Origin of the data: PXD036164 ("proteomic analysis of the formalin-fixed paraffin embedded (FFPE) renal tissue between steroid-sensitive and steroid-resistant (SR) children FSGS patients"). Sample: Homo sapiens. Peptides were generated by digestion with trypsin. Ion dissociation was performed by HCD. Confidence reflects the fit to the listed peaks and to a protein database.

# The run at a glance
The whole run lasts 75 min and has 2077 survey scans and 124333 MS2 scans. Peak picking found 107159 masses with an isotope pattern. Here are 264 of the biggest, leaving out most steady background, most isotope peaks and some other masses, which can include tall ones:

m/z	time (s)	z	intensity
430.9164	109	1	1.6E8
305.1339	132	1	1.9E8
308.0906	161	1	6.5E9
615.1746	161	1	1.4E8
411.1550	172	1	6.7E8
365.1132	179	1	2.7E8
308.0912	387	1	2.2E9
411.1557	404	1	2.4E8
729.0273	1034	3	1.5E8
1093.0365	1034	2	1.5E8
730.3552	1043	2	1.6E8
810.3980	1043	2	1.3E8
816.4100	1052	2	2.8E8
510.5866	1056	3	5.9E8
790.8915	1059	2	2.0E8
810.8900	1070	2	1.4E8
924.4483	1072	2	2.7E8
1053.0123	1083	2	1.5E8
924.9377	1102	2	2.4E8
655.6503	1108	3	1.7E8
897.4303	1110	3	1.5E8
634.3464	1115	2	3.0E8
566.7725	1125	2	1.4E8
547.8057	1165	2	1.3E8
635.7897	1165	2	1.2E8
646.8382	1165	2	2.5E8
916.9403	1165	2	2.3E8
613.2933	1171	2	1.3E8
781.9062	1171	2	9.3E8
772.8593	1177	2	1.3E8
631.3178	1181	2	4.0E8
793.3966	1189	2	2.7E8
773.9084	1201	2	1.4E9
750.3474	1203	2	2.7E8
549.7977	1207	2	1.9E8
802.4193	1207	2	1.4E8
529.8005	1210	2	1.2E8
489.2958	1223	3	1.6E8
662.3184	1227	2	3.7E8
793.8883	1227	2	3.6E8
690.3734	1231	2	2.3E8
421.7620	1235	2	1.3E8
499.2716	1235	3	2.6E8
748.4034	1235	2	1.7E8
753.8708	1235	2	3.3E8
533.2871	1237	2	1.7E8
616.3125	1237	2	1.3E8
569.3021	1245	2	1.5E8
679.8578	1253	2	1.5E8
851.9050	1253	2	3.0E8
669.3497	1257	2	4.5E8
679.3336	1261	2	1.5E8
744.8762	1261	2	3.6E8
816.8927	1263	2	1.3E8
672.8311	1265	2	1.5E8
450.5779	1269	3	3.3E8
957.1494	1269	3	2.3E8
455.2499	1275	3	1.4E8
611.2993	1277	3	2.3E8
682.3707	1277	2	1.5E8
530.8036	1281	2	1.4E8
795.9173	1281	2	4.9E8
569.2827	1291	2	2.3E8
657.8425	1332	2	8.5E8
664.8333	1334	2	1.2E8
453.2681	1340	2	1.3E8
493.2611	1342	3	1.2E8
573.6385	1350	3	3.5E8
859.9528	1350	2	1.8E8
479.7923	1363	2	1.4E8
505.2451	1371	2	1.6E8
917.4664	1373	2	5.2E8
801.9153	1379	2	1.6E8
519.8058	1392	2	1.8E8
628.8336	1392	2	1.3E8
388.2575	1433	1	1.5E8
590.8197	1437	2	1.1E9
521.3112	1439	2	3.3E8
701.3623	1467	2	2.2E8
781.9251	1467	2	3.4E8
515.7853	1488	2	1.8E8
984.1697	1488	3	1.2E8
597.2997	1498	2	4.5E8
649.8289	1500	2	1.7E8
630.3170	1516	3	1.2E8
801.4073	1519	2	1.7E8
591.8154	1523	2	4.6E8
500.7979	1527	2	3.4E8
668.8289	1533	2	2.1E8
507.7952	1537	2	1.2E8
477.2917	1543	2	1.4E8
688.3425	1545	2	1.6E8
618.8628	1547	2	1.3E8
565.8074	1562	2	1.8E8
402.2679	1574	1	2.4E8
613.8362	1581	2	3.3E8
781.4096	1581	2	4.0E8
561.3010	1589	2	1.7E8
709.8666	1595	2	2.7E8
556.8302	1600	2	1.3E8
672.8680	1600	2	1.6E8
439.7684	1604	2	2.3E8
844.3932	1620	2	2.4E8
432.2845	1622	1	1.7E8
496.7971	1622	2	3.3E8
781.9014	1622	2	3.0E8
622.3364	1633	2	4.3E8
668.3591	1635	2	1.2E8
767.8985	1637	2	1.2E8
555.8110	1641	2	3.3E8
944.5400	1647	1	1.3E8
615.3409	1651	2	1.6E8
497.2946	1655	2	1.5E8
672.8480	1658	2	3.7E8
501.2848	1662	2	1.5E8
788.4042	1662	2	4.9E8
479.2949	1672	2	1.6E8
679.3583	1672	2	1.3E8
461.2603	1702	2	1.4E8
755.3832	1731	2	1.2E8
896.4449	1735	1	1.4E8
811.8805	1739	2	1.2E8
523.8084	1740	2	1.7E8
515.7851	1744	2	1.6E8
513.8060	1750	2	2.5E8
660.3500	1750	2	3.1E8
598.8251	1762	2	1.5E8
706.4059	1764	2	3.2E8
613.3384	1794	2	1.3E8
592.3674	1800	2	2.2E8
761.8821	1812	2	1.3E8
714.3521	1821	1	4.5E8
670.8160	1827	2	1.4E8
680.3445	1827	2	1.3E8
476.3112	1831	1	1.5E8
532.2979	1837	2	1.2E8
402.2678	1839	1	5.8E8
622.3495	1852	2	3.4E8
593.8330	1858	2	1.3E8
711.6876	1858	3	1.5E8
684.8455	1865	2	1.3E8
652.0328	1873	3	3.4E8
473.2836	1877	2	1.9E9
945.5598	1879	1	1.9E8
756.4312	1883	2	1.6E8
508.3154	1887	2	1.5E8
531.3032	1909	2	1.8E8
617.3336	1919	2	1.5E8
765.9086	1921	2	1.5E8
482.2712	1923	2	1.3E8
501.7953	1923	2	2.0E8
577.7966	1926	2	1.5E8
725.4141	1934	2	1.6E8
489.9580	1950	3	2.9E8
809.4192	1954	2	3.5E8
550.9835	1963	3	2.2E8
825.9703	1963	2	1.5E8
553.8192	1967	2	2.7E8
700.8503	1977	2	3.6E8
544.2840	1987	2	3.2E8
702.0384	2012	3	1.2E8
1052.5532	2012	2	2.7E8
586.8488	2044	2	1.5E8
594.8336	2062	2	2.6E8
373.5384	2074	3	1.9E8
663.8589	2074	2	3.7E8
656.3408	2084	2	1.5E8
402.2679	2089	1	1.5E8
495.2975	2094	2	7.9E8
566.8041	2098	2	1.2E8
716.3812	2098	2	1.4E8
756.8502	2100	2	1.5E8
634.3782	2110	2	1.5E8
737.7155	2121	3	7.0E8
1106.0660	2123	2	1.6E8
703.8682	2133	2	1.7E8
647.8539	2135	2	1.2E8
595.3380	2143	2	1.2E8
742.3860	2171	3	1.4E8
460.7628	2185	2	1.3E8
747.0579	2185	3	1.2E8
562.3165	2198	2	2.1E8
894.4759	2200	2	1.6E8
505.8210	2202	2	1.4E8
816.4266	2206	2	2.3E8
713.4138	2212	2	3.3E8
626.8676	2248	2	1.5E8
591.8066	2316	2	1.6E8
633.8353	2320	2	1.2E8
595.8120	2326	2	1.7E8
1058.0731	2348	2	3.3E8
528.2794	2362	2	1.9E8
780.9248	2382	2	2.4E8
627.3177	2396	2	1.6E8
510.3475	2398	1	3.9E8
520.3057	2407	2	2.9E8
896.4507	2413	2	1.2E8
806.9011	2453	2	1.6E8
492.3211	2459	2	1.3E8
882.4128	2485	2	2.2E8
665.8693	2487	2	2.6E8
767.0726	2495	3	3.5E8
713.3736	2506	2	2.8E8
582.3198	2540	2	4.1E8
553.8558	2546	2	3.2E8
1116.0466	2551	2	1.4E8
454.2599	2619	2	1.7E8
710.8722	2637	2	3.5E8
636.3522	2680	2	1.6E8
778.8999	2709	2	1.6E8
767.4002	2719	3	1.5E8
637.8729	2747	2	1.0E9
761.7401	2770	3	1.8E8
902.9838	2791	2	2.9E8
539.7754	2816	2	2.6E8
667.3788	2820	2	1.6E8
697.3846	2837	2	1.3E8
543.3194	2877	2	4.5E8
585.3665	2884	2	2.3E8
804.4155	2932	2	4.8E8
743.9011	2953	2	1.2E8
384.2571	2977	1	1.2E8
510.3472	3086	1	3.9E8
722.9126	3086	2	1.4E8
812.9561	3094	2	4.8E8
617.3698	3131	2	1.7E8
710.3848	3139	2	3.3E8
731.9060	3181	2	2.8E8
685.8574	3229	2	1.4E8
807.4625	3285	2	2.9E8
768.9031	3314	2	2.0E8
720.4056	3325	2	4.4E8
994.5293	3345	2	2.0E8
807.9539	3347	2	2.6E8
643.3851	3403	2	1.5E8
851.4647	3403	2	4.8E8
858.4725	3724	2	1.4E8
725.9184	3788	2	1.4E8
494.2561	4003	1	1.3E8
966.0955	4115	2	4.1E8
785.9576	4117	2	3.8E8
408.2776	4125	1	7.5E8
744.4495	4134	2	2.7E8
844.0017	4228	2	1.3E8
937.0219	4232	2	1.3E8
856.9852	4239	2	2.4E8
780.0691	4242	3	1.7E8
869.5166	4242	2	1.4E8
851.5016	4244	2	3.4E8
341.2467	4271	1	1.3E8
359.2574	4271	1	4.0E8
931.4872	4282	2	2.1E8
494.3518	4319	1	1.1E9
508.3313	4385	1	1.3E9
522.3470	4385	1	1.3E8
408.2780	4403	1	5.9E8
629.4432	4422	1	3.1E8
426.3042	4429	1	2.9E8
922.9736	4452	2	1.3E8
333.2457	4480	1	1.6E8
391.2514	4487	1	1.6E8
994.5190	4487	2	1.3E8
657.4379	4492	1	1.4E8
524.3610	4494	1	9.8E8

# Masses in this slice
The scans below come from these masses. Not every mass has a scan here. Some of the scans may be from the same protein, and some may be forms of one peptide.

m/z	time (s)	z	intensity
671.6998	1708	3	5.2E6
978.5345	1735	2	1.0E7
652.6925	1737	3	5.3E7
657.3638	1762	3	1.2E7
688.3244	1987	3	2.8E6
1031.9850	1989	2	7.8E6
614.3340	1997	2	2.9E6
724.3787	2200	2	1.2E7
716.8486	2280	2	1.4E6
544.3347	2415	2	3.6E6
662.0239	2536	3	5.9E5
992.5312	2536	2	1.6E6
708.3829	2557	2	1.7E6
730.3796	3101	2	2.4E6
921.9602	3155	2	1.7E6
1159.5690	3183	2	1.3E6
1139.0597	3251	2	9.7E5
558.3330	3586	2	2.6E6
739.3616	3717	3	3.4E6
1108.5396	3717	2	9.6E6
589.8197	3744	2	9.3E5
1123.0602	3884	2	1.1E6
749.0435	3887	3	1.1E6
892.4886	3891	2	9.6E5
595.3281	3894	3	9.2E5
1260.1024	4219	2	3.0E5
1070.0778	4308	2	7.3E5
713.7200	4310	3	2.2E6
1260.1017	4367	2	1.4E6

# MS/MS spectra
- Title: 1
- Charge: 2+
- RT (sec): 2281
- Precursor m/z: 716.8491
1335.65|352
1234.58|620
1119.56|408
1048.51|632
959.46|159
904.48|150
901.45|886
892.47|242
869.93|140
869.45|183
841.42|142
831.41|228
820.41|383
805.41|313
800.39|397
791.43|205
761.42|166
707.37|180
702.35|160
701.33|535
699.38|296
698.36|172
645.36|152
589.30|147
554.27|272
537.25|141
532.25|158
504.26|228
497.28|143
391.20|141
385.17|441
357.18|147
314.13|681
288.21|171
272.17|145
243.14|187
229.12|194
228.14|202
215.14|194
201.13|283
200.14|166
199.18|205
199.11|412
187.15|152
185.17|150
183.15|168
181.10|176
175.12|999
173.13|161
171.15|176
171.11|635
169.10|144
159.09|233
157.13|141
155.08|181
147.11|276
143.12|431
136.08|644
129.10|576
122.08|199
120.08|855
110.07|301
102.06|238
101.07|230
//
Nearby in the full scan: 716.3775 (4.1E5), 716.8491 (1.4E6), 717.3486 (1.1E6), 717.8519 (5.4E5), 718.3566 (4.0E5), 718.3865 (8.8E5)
Annotation: y1 +R at 175.12 | y3 +SE at 391.20 | y4 +Y at 554.27 | y5 +F at 701.33 | y6 +V at 800.39 | y7 +T at 901.45 | y8 +F at 1048.51 | y9 +A at 1119.56 | y10 +D at 1234.58 | y11 +T at 1335.65 | b2 +PT at 199.11 | b3 +D at 314.13 | b4 +A at 385.17 | b5 +F at 532.25 | b2-H2O at 181.10 | a2 at 171.11 | a4 at 357.18 | internal TV-CO at 173.13 | internal TV at 201.13 | imm(E) at 102.06 | imm(F) at 120.08 | imm(Y) at 136.08
Hits:
#1 PTDAFTVFYSER (prob. 99%)

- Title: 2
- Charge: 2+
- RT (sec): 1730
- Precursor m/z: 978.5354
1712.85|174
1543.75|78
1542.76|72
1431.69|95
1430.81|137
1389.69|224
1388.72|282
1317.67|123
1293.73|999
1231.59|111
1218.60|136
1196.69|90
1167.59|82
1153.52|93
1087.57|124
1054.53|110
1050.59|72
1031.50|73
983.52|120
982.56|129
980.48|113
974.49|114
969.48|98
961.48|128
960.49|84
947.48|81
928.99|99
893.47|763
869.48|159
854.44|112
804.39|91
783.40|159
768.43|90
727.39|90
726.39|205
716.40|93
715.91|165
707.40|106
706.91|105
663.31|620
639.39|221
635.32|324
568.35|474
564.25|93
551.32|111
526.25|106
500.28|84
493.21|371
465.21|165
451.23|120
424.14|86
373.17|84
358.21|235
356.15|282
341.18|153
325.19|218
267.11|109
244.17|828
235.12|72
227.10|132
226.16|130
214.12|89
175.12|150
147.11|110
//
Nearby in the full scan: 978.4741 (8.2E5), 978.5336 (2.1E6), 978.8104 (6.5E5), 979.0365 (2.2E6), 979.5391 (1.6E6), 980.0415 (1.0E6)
Annotation: y1 +K at 147.11 | y2 +P at 244.17 | y3 +N at 358.21 | y5 +PL at 568.35 | y6 +A at 639.39 | y7 +E at 768.43 | y8 +T at 869.48 | y9 +L at 982.56 | y11 +TL at 1196.69 | y12 +P at 1293.73 | y13 +H at 1430.81 | y13(2+) at 715.91 | y16(2+) +PEE at 893.47 | y17(2+) +A at 928.99 | b5 at 526.25 | b6 +H at 663.31 | b9 +PTL at 974.49 | b10 +L at 1087.57 | b12 +TE at 1317.67 | b13 +A at 1388.72 | b16 +PLN at 1712.85 | y3-NH3 at 341.18 | y5-NH3 at 551.32 | y13-H2O(2+) at 706.91 | y13-NH3(2+) at 707.40 | a6 at 635.32 | internal PE at 227.10 | internal EH at 267.11 | internal PLN at 325.19 | internal PEE at 356.15 | internal EHPT at 465.21 | internal PEEH at 493.21
Hits:
#1 VAPEEHPTLLTEAPLNPK (prob. 99%)

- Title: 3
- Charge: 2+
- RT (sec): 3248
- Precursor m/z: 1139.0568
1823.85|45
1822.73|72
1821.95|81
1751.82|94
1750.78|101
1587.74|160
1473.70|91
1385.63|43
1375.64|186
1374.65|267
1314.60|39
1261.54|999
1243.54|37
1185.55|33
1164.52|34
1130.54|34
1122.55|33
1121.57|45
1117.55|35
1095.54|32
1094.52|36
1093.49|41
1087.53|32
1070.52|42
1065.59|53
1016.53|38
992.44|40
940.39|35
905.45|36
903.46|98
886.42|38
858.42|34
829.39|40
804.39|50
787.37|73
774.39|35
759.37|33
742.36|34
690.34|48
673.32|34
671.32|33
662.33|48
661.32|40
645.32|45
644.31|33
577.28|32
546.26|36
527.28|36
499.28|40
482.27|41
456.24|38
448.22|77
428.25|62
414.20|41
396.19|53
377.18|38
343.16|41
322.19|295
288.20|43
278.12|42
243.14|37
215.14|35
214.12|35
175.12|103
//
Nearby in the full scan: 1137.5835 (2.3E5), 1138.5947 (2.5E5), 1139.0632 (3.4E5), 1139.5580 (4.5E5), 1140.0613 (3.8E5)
Annotation: y1 +R at 175.12 | y2 +F at 322.19 | y5 +SFD at 671.32 | y6 +A at 742.36 | y7 +S at 829.39 | y10 +ATM[Dioxidation] at 1164.52 | y11 +P at 1261.54 | y12 +I at 1374.65 | y13 +V at 1473.70 | y14 +N at 1587.74 | y15 +Y at 1750.78 | b2 +LE at 243.14 | b5 +GGV at 456.24 | b6 +A at 527.28 | b7 +Y at 690.34 | b8 +N at 804.39 | b9 +V at 903.46 | b10 +I at 1016.53 | y11-H2O at 1243.54 | b8-NH3 at 787.37 | b9-NH3 at 886.42 | b18-NH3 at 1823.85 | a2 at 215.14 | a6 at 499.28 | p-NH3(2+) at 1130.54 | internal NV at 214.12 | internal YN at 278.12 | internal EGGV at 343.16 | internal YNV at 377.18 | internal VAYN at 448.22
Hits:
#1 LEGGVAYNVIPATM[Dioxidation]SASFDFR (prob. 85%)
#2 none of these (prob. 15%)

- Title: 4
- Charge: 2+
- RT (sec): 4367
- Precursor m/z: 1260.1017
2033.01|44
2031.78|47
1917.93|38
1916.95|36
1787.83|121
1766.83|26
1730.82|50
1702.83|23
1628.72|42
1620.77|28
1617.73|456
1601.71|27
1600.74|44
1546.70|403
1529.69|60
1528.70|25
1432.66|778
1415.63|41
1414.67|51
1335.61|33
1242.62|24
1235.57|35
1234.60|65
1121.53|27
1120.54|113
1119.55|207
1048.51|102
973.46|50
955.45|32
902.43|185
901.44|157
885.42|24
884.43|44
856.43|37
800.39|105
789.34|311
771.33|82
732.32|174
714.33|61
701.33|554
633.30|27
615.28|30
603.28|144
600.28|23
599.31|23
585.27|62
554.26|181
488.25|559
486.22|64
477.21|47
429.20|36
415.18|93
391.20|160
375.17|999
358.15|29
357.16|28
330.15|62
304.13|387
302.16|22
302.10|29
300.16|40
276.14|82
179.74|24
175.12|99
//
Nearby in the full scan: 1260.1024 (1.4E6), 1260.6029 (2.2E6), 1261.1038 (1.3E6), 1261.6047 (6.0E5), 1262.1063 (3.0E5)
Compared with scan 1, this peptide measures about 1086.51 Da heavier. Recurring here: that scan's y1, y3, y4, y5, y6, y7, y8 and y9.
Annotation: y1 +R at 175.12 | y3 +SE at 391.20 | y4 +Y at 554.26 | y5 +F at 701.33 | y6 +V at 800.39 | y7 +T at 901.44 | y8 +F at 1048.51 | y9 +A at 1119.55 | y11 +TD at 1335.61 | b3 +[Formyl]-AGF at 304.13 | b4 +A at 375.17 | b5 +L at 488.25 | b6 +D at 603.28 | b7 +E at 732.32 | b8 +G at 789.34 | b9 +I at 902.43 | b10 +A at 973.46 | y12-H2O at 1414.67 | y13-H2O at 1528.70 | y13-NH3 at 1529.69 | b4-H2O at 357.16 | b6-H2O at 585.27 | b8-H2O at 771.33 | b9-H2O at 884.43 | b10-H2O at 955.45 | b16-H2O at 1600.74 | b16-NH3 at 1601.71 | a3 at 276.14 | internal ALD at 300.16 | internal DEG at 302.10 | internal LDEG at 415.18 | internal ALDE at 429.20
Hits:
#1 [Formyl]-AGFALDEGIANPTDAFTVFYSER (prob. 90%)

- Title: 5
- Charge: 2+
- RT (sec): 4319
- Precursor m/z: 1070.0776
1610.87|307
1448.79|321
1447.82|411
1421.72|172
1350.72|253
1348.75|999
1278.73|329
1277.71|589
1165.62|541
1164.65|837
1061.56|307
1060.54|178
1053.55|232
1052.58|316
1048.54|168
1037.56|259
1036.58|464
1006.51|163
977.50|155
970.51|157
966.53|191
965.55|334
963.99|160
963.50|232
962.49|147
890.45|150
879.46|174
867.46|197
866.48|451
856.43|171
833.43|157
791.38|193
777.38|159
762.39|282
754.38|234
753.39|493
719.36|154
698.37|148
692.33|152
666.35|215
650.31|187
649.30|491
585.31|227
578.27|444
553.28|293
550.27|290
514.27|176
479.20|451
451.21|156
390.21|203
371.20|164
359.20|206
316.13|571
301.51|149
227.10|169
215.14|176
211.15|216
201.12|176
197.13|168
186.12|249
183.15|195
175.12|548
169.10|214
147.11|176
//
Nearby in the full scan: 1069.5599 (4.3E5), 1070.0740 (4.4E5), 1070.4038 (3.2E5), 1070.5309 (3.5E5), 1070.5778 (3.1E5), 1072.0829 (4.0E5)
Annotation: y1 +R at 175.12 | y4 +ASG at 390.21 | y5 +Y at 553.28 | y6 +L at 666.35 | y7 +S at 753.39 | y8 +L at 866.48 | y9 +V at 965.55 | y10 +A at 1036.58 | y11 +Q at 1164.65 | y12 +I at 1277.71 | y13 +A at 1348.75 | y14 +V at 1447.82 | y15 +Y at 1610.87 | y16(2+) +M[Oxidation] at 879.46 | y18(2+) +PA at 963.50 | b7 at 791.38 | a2 at 186.12 | p-NH3(2+) at 1061.56 | internal PA at 169.10 | internal VP at 197.13 | internal LS at 201.12 | internal PAM[Oxidation] at 316.13 | internal PAM[Oxidation]Y at 479.20 | internal PAM[Oxidation]YVA at 649.30
Hits:
#1 NVPAM[Oxidation]YVAIQAVLSLYASGR (prob. 95%)
#2 NVP[Oxidation]AMYVAIQAVLSLYASGR (prob. 5%)

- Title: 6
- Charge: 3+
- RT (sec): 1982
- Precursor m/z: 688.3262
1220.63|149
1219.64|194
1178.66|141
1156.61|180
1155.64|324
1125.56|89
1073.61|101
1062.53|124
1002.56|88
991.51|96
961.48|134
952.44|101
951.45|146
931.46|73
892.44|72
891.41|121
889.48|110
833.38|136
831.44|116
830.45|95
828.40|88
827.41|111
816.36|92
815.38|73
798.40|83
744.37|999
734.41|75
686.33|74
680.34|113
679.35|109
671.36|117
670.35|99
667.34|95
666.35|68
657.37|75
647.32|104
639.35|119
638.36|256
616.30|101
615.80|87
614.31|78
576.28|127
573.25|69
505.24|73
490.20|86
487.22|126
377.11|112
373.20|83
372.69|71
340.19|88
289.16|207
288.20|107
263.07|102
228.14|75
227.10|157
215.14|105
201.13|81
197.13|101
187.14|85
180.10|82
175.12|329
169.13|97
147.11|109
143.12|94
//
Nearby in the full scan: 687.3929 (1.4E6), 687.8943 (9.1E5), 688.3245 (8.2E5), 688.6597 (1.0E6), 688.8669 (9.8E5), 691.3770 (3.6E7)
Annotation: y1 +R at 175.12 | y2 +N at 289.16 | y4 +TD at 505.24 | y5 +A at 576.28 | y6 +A at 647.32 | y7 +P at 744.37 | y7(2+) at 372.69 | y8 +M[Oxidation] at 891.41 | y11(2+) +PEI at 615.80 | b2 +DM[Oxidation] at 263.07 | b3 +N at 377.11 | b4 +L at 490.20 | b7 +TLE at 833.38 | y4-H2O at 487.22 | y8-CH4SO at 827.41 | y16-NH3(2+) at 892.44 | b6-H2O at 686.33 | y11(2+) iso1 at 616.30
Hits:
#1 DM[Oxidation]NLTLEPEIM[Oxidation]PAATDNR (prob. 99%)

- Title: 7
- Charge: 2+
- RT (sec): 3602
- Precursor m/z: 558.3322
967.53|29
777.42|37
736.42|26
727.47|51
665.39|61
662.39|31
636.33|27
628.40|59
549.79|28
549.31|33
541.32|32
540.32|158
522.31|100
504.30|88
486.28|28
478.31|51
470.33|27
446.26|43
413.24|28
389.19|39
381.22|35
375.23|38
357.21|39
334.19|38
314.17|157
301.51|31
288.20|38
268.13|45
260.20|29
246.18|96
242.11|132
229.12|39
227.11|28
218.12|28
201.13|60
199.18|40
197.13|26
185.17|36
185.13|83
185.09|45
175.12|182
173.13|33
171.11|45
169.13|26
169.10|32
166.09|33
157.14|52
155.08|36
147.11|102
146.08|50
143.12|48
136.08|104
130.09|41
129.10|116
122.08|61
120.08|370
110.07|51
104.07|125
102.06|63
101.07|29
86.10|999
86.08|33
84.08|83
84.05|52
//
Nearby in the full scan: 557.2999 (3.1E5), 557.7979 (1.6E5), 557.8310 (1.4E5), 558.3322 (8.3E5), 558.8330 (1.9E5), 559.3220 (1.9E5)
Annotation: y1 +K at 147.11 | y2 +L at 260.20 | y4 +PL at 470.33 | y6 +AS at 628.40 | y7 +V at 727.47 | b2 +[Formyl]-GV at 185.09 | b3 +G at 242.11 | b4 +F at 389.19 | y1-H2O at 129.10 | y1-NH3 at 130.09 | p-H2O(2+) at 549.31 | internal VA-CO at 143.12 | internal VA at 171.11 | imm(K-NH3) at 84.08 | imm(L/I) at 86.10 | imm(F) at 120.08
Hits:
#1 [Formyl]-GVGFVASPLLK (prob. 75%)
#2 none of these (prob. 25%)

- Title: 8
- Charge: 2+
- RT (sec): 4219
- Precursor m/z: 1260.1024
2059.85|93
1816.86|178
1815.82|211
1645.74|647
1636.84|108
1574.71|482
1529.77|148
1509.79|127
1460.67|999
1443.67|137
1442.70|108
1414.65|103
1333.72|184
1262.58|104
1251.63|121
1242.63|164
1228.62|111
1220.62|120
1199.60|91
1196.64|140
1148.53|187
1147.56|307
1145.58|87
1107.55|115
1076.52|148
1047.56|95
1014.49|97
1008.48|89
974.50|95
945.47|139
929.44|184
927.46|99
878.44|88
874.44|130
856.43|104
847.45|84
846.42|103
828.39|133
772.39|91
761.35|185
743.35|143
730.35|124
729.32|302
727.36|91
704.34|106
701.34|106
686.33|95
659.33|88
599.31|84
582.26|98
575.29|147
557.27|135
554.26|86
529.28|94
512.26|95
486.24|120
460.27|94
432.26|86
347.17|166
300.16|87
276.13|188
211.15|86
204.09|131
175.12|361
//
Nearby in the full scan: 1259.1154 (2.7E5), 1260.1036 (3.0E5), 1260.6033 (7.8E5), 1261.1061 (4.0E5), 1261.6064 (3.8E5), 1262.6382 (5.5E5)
Annotation: y1 +R at 175.12 | y4 +YS[Formyl]E at 582.26 | y5 +F at 729.32 | y6 +V at 828.39 | y7 +T at 929.44 | y8 +F at 1076.52 | y9 +A at 1147.56 | y10 +D at 1262.58 | y12 +PT at 1460.67 | y13 +N at 1574.71 | y14 +A at 1645.74 | y16 +GI at 1815.82 | b3 +AGF at 276.13 | b4 +A at 347.17 | b6 +LD at 575.29 | b7 +E at 704.34 | b8 +G at 761.35 | b9 +I at 874.44 | b10 +A at 945.47 | b15 at 1443.67 | b6-H2O at 557.27 | b7-H2O at 686.33 | b9-H2O at 856.43 | b10-H2O at 927.46 | internal ALD at 300.16
Hits:
#1 AGFALDEGIANPTDAFTVFYS[Formyl]ER (prob. 80%)
#2 none of these (prob. 20%)

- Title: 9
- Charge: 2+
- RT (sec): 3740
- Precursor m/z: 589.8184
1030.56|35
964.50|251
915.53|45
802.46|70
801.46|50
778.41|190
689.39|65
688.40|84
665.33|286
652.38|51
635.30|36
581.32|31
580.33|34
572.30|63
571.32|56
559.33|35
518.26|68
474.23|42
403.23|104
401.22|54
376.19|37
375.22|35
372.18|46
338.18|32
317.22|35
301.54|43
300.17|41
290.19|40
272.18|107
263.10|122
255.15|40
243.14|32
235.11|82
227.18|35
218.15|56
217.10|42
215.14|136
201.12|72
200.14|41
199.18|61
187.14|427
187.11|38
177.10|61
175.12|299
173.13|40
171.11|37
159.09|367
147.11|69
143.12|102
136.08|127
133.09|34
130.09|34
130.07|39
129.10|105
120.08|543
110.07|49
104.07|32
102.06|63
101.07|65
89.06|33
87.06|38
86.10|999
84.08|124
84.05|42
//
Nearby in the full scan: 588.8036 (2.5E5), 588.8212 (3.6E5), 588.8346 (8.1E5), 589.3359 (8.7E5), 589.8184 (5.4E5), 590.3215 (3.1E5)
Annotation: y1 +R at 175.12 | y3 +ID at 403.23 | y4 +D at 518.26 | y5 +F at 665.33 | y6 +L at 778.41 | y7 +W at 964.50 | b2 +TL at 215.14 | b3 +W at 401.22 | y7-NH3(2+) at 474.23 | a2 at 187.14 | internal LFD at 376.19 | imm(L/I) at 86.10 | imm(F) at 120.08 | imm(W) at 159.09
Hits:
#1 TLWLFDIDR (prob. 99%)

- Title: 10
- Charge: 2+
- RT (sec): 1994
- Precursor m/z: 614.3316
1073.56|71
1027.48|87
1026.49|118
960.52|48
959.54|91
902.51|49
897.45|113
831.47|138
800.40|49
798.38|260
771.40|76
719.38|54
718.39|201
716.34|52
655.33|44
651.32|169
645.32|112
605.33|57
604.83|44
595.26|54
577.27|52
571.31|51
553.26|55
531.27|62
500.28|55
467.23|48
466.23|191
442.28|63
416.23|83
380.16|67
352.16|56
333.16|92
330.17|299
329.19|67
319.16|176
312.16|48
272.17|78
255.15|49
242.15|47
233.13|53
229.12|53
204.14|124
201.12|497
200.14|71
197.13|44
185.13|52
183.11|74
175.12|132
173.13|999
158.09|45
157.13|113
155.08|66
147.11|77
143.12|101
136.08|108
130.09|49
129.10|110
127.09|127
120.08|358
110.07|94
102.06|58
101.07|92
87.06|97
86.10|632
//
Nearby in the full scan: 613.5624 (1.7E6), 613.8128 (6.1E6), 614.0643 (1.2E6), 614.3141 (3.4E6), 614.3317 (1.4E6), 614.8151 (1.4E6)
Annotation: y1 +R at 175.12 | y2 +P at 272.17 | y3 +G at 329.19 | y4 +L at 442.28 | y5 +E at 571.31 | y6 +F at 718.39 | y7 +I at 831.47 | y8 +A at 902.51 | y9 +G at 959.54 | y10 +N at 1073.56 | b2 +GP at 155.08 | y1-NH3 at 158.09 | y2-NH3 at 255.15 | y3-NH3 at 312.16 | b5-NH3 at 380.16 | a2 at 127.09 | p-H2O(2+) at 605.33 | internal GAI at 242.15 | imm(L/I) at 86.10 | imm(N) at 87.06 | imm(E) at 102.06 | imm(F) at 120.08
Hits:
#1 GPNGAIFELGPR (prob. 99%)

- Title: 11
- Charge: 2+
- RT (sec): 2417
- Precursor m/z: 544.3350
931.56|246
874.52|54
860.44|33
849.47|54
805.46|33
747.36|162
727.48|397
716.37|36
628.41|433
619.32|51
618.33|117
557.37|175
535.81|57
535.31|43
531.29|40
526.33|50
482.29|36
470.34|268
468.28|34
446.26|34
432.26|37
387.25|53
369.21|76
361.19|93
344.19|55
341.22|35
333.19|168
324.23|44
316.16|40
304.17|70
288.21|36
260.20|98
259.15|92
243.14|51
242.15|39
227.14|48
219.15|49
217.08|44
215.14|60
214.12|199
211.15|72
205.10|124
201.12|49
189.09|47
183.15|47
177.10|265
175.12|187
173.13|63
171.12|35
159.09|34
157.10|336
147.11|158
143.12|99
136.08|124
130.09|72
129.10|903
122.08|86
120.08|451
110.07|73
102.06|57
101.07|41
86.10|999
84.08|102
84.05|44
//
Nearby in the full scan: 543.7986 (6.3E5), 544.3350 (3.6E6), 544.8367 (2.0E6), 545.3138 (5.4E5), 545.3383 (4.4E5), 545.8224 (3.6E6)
Annotation: y1 +K at 147.11 | y2 +L at 260.20 | y4 +PL at 470.34 | y5 +S at 557.37 | y6 +A at 628.41 | y7 +V at 727.48 | y9 +GF at 931.56 | b2 +GV at 157.10 | b3 +G at 214.12 | b4 +F at 361.19 | b7 +VAS at 618.33 | y1-NH3 at 130.09 | a2 at 129.10 | a4 at 333.19 | p-NH3(2+) at 535.81 | internal VA-CO at 143.12 | internal VA at 171.12 | internal GF-CO at 177.10 | internal PL-CO at 183.15 | internal GF at 205.10 | internal PL at 211.15 | internal VGF at 304.17 | internal PLL at 324.23 | internal ASPL at 369.21 | imm(K-NH3) at 84.08 | imm(L/I) at 86.10 | imm(F) at 120.08
Hits:
#1 GVGFVASPLLK (prob. 99%)

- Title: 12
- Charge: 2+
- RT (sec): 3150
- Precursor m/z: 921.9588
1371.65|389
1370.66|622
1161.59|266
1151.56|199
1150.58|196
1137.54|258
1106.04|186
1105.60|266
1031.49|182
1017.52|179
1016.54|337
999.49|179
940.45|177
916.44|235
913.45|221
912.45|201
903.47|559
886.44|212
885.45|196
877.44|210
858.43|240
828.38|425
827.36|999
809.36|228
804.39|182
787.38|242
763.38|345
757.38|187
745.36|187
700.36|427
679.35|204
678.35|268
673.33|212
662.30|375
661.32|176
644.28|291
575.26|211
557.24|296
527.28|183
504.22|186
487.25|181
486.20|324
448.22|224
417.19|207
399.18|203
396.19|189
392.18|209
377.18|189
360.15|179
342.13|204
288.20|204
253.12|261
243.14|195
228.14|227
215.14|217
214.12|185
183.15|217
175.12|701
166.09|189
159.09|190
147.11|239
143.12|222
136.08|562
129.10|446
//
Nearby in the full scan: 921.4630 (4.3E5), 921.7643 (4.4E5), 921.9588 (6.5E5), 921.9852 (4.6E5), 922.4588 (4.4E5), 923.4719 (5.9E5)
Against scan 3, the neutral mass is about 434.20 Da lighter. Recurring here: that scan's b2, b6, b8, b9 and b10. Moved by the same mass: scan 3's y11 to 827.36 (y8 here), y12 to 940.45 (y9 here).
Annotation: y1 +F at 166.09 | y2 +S at 253.12 | y8 at 827.36 | y9 +I at 940.45 | b2 +LE at 243.14 | b6 at 527.28 | b8 +YN at 804.39 | b9 +V at 903.47 | b10 +I at 1016.54 | y8-H2O at 809.36 | b8-NH3 at 787.38 | b9-H2O at 885.45 | b9-NH3 at 886.44 | a2 at 215.14 | p-NH3(2+) at 913.45 | internal GGV at 214.12 | internal GVA at 228.14 | internal YNV at 377.18 | internal VAYN at 448.22 | imm(Y) at 136.08
Hits:
#1 LEGGVAYNVIPATM[Oxidation]SASF (prob. 65%)
#2 LEGGVAYNVIP[Oxidation]ATMSASF (prob. 20%)

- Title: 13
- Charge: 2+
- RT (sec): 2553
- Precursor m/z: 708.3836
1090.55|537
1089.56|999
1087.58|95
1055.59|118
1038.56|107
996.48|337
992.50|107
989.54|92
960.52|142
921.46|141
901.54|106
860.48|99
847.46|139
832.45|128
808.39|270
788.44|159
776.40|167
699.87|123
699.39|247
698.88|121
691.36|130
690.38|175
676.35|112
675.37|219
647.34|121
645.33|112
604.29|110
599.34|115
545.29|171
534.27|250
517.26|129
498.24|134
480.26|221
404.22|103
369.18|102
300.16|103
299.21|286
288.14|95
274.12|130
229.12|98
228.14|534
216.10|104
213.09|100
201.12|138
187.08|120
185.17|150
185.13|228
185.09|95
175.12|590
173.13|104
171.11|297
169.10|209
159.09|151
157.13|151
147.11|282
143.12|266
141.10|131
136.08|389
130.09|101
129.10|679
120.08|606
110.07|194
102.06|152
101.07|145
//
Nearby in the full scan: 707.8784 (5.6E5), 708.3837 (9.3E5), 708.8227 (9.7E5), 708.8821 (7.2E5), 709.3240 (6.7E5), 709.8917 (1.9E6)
Annotation: y1 +R at 175.12 | y4 +PMN at 517.26 | y5 +S at 604.29 | y7 +GF at 808.39 | y8 +L at 921.46 | y9 +A at 992.50 | y10 +P at 1089.56 | y10(2+) at 545.29 | b2 +AV at 171.11 | b3 +G at 228.14 | a2 at 143.12 | p-H2O(2+) at 699.39 | p-NH3(2+) at 699.87 | imm(F) at 120.08
Hits:
#1 AVGVPALGFSPMNR (prob. 99%)

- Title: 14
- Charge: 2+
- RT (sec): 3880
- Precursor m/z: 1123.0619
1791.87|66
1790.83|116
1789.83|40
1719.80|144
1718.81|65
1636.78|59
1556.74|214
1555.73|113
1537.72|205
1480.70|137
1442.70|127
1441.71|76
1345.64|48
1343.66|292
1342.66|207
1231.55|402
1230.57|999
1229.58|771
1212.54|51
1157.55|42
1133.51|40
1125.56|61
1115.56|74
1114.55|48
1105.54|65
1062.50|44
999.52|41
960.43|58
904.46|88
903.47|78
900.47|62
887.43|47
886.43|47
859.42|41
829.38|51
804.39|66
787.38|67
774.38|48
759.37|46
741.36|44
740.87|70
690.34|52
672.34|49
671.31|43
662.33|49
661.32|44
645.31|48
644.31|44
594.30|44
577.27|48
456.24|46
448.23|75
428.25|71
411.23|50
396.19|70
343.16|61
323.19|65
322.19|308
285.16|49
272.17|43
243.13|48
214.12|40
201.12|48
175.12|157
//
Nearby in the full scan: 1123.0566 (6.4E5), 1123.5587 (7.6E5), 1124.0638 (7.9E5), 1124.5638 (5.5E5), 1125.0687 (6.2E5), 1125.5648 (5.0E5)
Relative to scan 3, this peptide measures about 31.99 Da lighter. Recurring here: scan 3's b5, b7, b8, b9, y1, y2, y5 and y7. Moved by the same mass: scan 3's y11 to 1229.58, y12 to 1342.66, y13 to 1441.71, y14 to 1555.73, y15 to 1718.81.
Annotation: y1 +R at 175.12 | y2 +F at 322.19 | y5 +SFD at 671.31 | y7 +SA at 829.38 | y8 +M at 960.43 | y11 +PAT at 1229.58 | y12 +I at 1342.66 | y13 +V at 1441.71 | y14 +N at 1555.73 | y15 +Y at 1718.81 | y16 +A at 1789.83 | b2 +LE at 243.13 | b5 +GGV at 456.24 | b7 +AY at 690.34 | b8 +N at 804.39 | b9 +V at 903.47 | y11-NH3 at 1212.54 | y14-H2O at 1537.72 | b7-H2O at 672.34 | b9-NH3 at 886.43 | b10-NH3 at 999.52 | b18-NH3 at 1791.87 | a5 at 428.25 | p-NH3(2+) at 1114.55 | internal GGV at 214.12 | internal GGVA at 285.16 | internal EGGV at 343.16 | b9-NH3 iso1 at 887.43 | y12 iso1 at 1343.66 | y13 iso1 at 1442.70
Hits:
#1 LEGGVAYNVIPATMSASFDFR (prob. 99%)

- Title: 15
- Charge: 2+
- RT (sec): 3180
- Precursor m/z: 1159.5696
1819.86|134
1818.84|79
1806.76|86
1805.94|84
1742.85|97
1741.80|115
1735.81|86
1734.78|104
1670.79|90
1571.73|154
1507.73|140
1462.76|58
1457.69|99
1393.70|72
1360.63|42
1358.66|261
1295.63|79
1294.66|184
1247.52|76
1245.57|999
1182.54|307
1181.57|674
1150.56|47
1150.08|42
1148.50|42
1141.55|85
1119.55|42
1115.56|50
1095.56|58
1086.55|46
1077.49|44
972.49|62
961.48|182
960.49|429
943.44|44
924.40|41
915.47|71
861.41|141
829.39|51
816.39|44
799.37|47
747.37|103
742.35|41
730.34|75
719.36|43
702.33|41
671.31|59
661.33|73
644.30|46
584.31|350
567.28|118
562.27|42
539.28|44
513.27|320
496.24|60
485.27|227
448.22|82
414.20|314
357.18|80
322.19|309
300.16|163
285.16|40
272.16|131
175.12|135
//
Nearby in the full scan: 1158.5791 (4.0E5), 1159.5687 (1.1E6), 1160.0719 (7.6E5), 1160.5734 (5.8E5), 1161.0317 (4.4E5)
Relative to scan 14, this peptide measures about 73.02 Da heavier. Shared peaks include that scan's y1, y2, y5 and y7.
Annotation: y1 +R at 175.12 | y2 +F at 322.19 | y5 +SFD at 671.31 | y6 +A at 742.35 | y7 +S at 829.39 | y10 +ATM[Oxidation] at 1148.50 | y11 +P at 1245.57 | y12 +I at 1358.66 | y13 +V at 1457.69 | y14 +N at 1571.73 | b2 +[Carbamidomethyl]-LE at 300.16 | b3 +G at 357.18 | b4 +G at 414.20 | b5 +V at 513.27 | b6 +A at 584.31 | b7 +Y at 747.37 | b8 +N at 861.41 | b9 +V at 960.49 | y11-CH4SO at 1181.57 | b9-NH3 at 943.44 | a2 at 272.16 | a5 at 485.27 | p-H2O(2+) at 1150.56 | internal GGVA at 285.16 | internal VAYN at 448.22
Hits:
#1 [Carbamidomethyl]-LEGGVAYNVIPATM[Oxidation]SASFDFR (prob. 70%)
#2 none of these (prob. 30%)

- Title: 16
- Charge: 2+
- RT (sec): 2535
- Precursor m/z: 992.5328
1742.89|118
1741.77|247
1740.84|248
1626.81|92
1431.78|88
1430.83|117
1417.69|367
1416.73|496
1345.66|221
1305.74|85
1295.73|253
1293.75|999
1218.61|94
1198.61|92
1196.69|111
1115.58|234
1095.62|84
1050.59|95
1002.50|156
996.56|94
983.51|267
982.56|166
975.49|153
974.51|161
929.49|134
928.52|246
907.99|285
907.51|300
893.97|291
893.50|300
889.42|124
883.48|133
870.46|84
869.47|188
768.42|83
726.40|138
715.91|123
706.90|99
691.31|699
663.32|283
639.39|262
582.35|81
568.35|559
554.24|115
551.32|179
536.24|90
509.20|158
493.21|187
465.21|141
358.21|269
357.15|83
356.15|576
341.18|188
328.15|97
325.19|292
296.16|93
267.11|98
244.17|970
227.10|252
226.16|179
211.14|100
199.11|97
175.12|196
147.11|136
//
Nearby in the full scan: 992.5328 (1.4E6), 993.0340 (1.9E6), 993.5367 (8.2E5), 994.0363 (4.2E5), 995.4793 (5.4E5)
Against scan 2, this peptide measures about 27.99 Da heavier. The peaks in common include scan 2's y6, y7, y8, y9, y11, y12, y13 and y13(2+). Moved by the same mass: scan 2's b5 to 554.24, b6 to 691.31, b9 to 1002.50, b10 to 1115.58, b12 to 1345.66.
Annotation: y1 +K at 147.11 | y2 +P at 244.17 | y3 +N at 358.21 | y5 +PL at 568.35 | y6 +A at 639.39 | y7 +E at 768.42 | y8 +T at 869.47 | y9 +L at 982.56 | y11 +TL at 1196.69 | y12 +P at 1293.75 | y13 +H at 1430.83 | y13(2+) at 715.91 | b2 +[Formyl]-VA at 199.11 | b3 +P at 296.16 | b5 +EE at 554.24 | b6 +H at 691.31 | b8 +PT at 889.42 | b9 +L at 1002.50 | b10 +L at 1115.58 | b12 +TE at 1345.66 | b13 +A at 1416.73 | y2-H2O at 226.16 | y3-NH3 at 341.18 | y5-NH3 at 551.32 | y13-H2O(2+) at 706.90 | b5-H2O at 536.24 | b11-H2O at 1198.61 | a6 at 663.32 | p-H2O(2+) at 983.51 | internal PL at 211.14 | internal PE at 227.10 | internal EH at 267.11 | internal PLN at 325.19 | internal PEE at 356.15 | internal EHPT at 465.21 | internal PEEH at 493.21
Hits:
#1 [Formyl]-VAPEEHPTLLTEAPLNPK (prob. 85%)
#2 none of these (prob. 15%)

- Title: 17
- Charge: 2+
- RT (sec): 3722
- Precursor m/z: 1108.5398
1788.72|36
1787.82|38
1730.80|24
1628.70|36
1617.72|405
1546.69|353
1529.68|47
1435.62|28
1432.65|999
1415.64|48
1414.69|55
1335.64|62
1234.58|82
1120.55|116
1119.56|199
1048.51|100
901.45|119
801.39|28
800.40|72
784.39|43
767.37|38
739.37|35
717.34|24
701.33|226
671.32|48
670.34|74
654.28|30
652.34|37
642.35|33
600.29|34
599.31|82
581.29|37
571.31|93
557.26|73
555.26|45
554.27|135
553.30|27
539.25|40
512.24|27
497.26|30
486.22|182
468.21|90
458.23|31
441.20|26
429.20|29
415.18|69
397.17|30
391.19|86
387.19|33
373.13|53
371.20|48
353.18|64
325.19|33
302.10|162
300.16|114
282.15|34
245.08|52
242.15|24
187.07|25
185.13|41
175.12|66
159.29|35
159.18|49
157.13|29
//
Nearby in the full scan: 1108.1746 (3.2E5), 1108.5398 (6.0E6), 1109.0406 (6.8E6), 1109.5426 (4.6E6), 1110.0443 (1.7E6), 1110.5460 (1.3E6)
Against scan 1, this peptide measures about 783.38 Da heavier. Recurring here: that scan's y3, y5, y6, y7, y8, y9, y10 and y11.
Annotation: y1 +R at 175.12 | y3 +SE at 391.19 | y5 +FY at 701.33 | y6 +V at 800.40 | y7 +T at 901.45 | y8 +F at 1048.51 | y9 +A at 1119.56 | y10 +D at 1234.58 | y11 +T at 1335.64 | b2 +AL at 185.13 | b3 +D at 300.16 | b4 +E at 429.20 | b5 +G at 486.22 | b6 +I at 599.31 | b7 +A at 670.34 | b8 +N at 784.39 | b3-H2O at 282.15 | b5-H2O at 468.21 | b6-H2O at 581.29 | b7-H2O at 652.34 | a2 at 157.13 | a5 at 458.23 | a6 at 571.31 | a7 at 642.35 | internal EG at 187.07 | internal GIA at 242.15 | internal DE at 245.08 | internal DEG at 302.10 | internal EGIA at 371.20 | internal LDEG at 415.18
Hits:
#1 ALDEGIANPTDAFTVFYSER (prob. 99%)

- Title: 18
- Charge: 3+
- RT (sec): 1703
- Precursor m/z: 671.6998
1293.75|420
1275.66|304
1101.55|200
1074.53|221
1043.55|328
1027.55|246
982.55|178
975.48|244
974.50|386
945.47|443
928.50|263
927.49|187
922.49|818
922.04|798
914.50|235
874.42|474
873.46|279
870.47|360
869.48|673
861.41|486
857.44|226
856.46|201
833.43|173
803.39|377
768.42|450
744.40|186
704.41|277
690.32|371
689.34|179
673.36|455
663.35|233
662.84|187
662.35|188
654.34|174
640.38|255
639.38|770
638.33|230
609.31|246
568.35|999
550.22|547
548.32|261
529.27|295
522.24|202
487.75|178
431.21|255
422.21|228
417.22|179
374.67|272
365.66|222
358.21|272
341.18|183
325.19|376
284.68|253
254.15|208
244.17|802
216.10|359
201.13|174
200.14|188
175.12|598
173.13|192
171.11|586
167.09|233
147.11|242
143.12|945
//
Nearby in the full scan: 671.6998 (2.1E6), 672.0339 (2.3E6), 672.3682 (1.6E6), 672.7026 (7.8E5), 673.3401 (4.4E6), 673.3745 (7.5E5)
Annotation: y1 +K at 147.11 | y2 +P at 244.17 | y3 +N at 358.21 | y5 +PL at 568.35 | y5(2+) at 284.68 | y6 +A at 639.38 | y7 +E at 768.42 | y8 +T at 869.48 | y9 +L at 982.55 | y10(2+) +L at 548.32 | y12 +PT at 1293.75 | y15(2+) +EEH[Carbamidomethyl] at 873.46 | b2 +VA at 171.11 | y3-NH3 at 341.18 | a2 at 143.12 | internal PLN at 325.19 | internal PEEH[Carbamidomethyl] at 550.22
Hits:
#1 VAPEEH[Carbamidomethyl]PTLLTEAPLNPK (prob. 25%)
#2 VAPE[Carbamidomethyl]EHPTLLTEAPLNPK (prob. 5%)
#3 VAPEE[Carbamidomethyl]HPTLLTEAPLNPK (prob. 5%)
#4 none of these (prob. 65%)

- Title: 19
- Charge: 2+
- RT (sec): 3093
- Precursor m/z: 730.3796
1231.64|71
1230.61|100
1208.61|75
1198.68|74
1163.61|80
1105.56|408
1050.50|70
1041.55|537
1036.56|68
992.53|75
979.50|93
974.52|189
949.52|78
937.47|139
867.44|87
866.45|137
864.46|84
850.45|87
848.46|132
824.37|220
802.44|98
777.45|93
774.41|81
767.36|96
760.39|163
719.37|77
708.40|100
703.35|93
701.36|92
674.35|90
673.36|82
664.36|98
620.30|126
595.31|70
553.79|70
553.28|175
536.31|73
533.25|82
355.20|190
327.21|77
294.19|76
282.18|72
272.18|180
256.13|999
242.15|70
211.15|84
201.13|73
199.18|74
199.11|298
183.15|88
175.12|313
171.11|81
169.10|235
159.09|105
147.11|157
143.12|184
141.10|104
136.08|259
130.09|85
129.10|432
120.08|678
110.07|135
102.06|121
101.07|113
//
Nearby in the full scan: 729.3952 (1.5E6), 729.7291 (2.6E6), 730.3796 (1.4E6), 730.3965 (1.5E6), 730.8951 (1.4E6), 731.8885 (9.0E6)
Annotation: y1 +R at 175.12 | y4 +PM[Oxidation]N at 533.25 | y6 +FS at 767.36 | y7 +G at 824.37 | y8 +L at 937.47 | y10 +PA at 1105.56 | y10(2+) at 553.28 | b2 +[Formyl]-AV at 199.11 | b3 +G at 256.13 | b4 +V at 355.20 | y6-CH4SO at 703.35 | y10-CH4SO at 1041.55 | a2 at 171.11 | a4 at 327.21 | internal ALG at 242.15 | internal PAL at 282.18 | imm(F) at 120.08
Hits:
#1 [Formyl]-AVGVPALGFSPM[Oxidation]NR (prob. 65%)
#2 [Formyl]-AVGVPALGFSP[Oxidation]MNR (prob. 20%)

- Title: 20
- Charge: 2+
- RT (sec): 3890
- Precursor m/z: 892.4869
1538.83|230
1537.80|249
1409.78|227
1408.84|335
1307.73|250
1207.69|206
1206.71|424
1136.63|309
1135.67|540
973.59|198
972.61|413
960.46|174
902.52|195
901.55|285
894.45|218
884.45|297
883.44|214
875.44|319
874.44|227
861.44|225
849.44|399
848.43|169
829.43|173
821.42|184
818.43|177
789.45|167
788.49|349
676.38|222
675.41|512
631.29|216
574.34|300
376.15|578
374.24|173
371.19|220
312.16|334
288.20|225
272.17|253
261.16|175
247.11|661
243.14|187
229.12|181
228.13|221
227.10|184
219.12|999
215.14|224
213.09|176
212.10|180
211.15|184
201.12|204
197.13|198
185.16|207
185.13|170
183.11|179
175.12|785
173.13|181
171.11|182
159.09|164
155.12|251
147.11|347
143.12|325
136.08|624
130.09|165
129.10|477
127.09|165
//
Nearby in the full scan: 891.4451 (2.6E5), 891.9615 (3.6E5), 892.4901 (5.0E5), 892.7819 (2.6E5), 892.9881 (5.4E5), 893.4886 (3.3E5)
Annotation: y1 +K at 147.11 | y3 +NL at 374.24 | y6 +TSL at 675.41 | y7 +L at 788.49 | y9 +AL at 972.61 | y10 +Y at 1135.67 | y11 +A at 1206.71 | b2 +M[Oxidation]V at 247.11 | b3 +E at 376.15 | y1-H2O at 129.10 | y1-NH3 at 130.09 | b2-CH4SO at 183.11 | b3-CH4SO at 312.16 | a2 at 219.12 | imm(Y) at 136.08
Hits:
#1 M[Oxidation]VETTAYALLTSLNLK (prob. 99%)

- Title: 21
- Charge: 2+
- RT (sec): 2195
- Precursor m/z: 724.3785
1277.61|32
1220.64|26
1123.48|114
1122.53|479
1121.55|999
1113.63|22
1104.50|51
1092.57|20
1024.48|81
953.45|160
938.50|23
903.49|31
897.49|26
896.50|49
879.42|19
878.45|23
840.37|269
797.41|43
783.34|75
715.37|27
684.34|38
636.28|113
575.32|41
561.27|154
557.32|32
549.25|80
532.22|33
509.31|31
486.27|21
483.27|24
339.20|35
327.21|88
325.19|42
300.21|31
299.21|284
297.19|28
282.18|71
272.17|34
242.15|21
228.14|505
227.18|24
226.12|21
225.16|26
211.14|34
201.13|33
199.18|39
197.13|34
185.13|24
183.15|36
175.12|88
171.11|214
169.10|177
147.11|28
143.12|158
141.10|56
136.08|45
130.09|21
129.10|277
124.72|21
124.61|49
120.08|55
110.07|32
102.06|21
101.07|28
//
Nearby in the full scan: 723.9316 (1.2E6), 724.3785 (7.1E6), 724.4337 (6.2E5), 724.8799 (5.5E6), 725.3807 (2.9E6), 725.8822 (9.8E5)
Compared with scan 13, this peptide measures about 31.99 Da heavier. Recurring here: that scan's b2, b3 and y1. Shifted by that mass: scan 13's y4 to 549.25, y5 to 636.28, y7 to 840.37, y8 to 953.45, y9 to 1024.48.
Annotation: y1 +R at 175.12 | y4 +PM[Dioxidation]N at 549.25 | y5 +S at 636.28 | y6 +F at 783.34 | y7 +G at 840.37 | y8 +L at 953.45 | y9 +A at 1024.48 | y10 +P at 1121.55 | y10(2+) at 561.27 | y12 +GV at 1277.61 | b2 +AV at 171.11 | b3 +G at 228.14 | b4 +V at 327.21 | y4-NH3 at 532.22 | y10-NH3 at 1104.50 | a2 at 143.12 | a4 at 299.21 | p-H2O(2+) at 715.37 | internal PA-CO at 141.10 | internal PA at 169.10 | internal AL at 185.13 | internal VP at 197.13 | internal ALG at 242.15 | internal PAL at 282.18 | internal GVPA at 325.19 | internal PALG at 339.20 | internal PALGF at 486.27 | imm(F) at 120.08
Hits:
#1 AVGVPALGFSPM[Dioxidation]NR (prob. 85%)
#2 none of these (prob. 15%)

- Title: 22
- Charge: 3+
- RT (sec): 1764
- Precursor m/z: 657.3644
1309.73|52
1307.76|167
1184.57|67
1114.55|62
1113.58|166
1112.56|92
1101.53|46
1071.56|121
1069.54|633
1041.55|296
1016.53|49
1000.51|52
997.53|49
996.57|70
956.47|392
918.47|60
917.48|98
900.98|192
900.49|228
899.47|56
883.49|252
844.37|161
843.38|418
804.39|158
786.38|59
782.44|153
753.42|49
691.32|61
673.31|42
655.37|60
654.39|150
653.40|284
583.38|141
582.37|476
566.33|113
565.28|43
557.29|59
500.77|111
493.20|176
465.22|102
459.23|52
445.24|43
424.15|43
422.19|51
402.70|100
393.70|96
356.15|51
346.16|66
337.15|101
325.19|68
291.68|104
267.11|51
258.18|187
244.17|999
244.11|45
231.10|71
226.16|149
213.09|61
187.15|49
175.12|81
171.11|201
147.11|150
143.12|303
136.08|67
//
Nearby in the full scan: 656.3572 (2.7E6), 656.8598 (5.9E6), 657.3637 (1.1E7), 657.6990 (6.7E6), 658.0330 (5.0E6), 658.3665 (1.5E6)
Annotation: nothing assigned
Hits: no peptide assigned

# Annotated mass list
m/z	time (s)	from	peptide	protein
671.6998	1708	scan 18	VAPEEH[Carbamidomethyl]PTLLTEAPLNPK (only a guess)	ACTC1 (or a close relative), if the peptide is right
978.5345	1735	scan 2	VAPEEHPTLLTEAPLNPK	ACTC1 (or a close relative)
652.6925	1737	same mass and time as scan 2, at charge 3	VAPEEHPTLLTEAPLNPK	ACTC1 (or a close relative)
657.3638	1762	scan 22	unknown	-
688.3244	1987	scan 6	DM[Oxidation]NLTLEPEIM[Oxidation]PAATDNR	ACY1
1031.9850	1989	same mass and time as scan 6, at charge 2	DM[Oxidation]NLTLEPEIM[Oxidation]PAATDNR	ACY1
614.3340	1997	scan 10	GPNGAIFELGPR	PPOX
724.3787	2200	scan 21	AVGVPALGFSPM[Dioxidation]NR	ACY1
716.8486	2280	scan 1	PTDAFTVFYSER	ACY1
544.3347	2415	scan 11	GVGFVASPLLK	ARSB
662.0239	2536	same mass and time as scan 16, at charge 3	[Formyl]-VAPEEHPTLLTEAPLNPK	ACTC1 (or a close relative)
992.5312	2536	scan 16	[Formyl]-VAPEEHPTLLTEAPLNPK	ACTC1 (or a close relative)
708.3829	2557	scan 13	AVGVPALGFSPMNR	ACY1
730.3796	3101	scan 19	[Formyl]-AVGVPALGFSPM[Oxidation]NR (site uncertain)	ACY1
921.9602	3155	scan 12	LEGGVAYNVIPATM[Oxidation]SASF (site uncertain)	ACY1
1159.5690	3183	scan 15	[Carbamidomethyl]-LEGGVAYNVIPATM[Oxidation]SASFDFR (uncertain)	ACY1, if the peptide is right
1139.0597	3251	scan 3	LEGGVAYNVIPATM[Dioxidation]SASFDFR	ACY1
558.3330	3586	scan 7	[Formyl]-GVGFVASPLLK (uncertain)	ARSB, if the peptide is right
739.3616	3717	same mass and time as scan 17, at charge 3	ALDEGIANPTDAFTVFYSER	ACY1
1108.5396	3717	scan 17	ALDEGIANPTDAFTVFYSER	ACY1
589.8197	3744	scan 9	TLWLFDIDR	ARSB
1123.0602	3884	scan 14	LEGGVAYNVIPATMSASFDFR	ACY1
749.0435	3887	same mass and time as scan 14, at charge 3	LEGGVAYNVIPATMSASFDFR	ACY1
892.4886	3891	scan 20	M[Oxidation]VETTAYALLTSLNLK	C5
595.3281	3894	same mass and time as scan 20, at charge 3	M[Oxidation]VETTAYALLTSLNLK	C5
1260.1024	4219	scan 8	AGFALDEGIANPTDAFTVFYS[Formyl]ER (uncertain)	ACY1, if the peptide is right
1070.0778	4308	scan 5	NVPAM[Oxidation]YVAIQAVLSLYASGR (site uncertain)	ACTC1 (or a close relative)
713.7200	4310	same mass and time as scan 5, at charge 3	NVPAM[Oxidation]YVAIQAVLSLYASGR (site uncertain)	ACTC1 (or a close relative)
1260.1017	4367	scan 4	[Formyl]-AGFALDEGIANPTDAFTVFYSER	ACY1

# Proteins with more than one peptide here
- Scans 1, 3, 4, 6, 12, 13, 14, 17, 19 and 21: 7 peptides of Aminoacylase-1 (ACY1, Q03154). These scans cover residues 169-191, 256-276, 333-350 and 354-367 of its 408 residues. Scans 8 and 15 may belong here too.
- Scans 2, 5 and 16: 2 peptides of Actin, alpha cardiac muscle 1 (ACTC1, P68032). These scans cover residues 98-115 and 130-149 of its 377 residues. Each could also come from a close relative. Scan 18 may belong here too.
- Scans 9 and 11: 2 peptides of Arylsulfatase B (ARSB, P15848). These scans cover residues 328-338 and 471-479 of its 533 residues. Scan 7 may belong here too.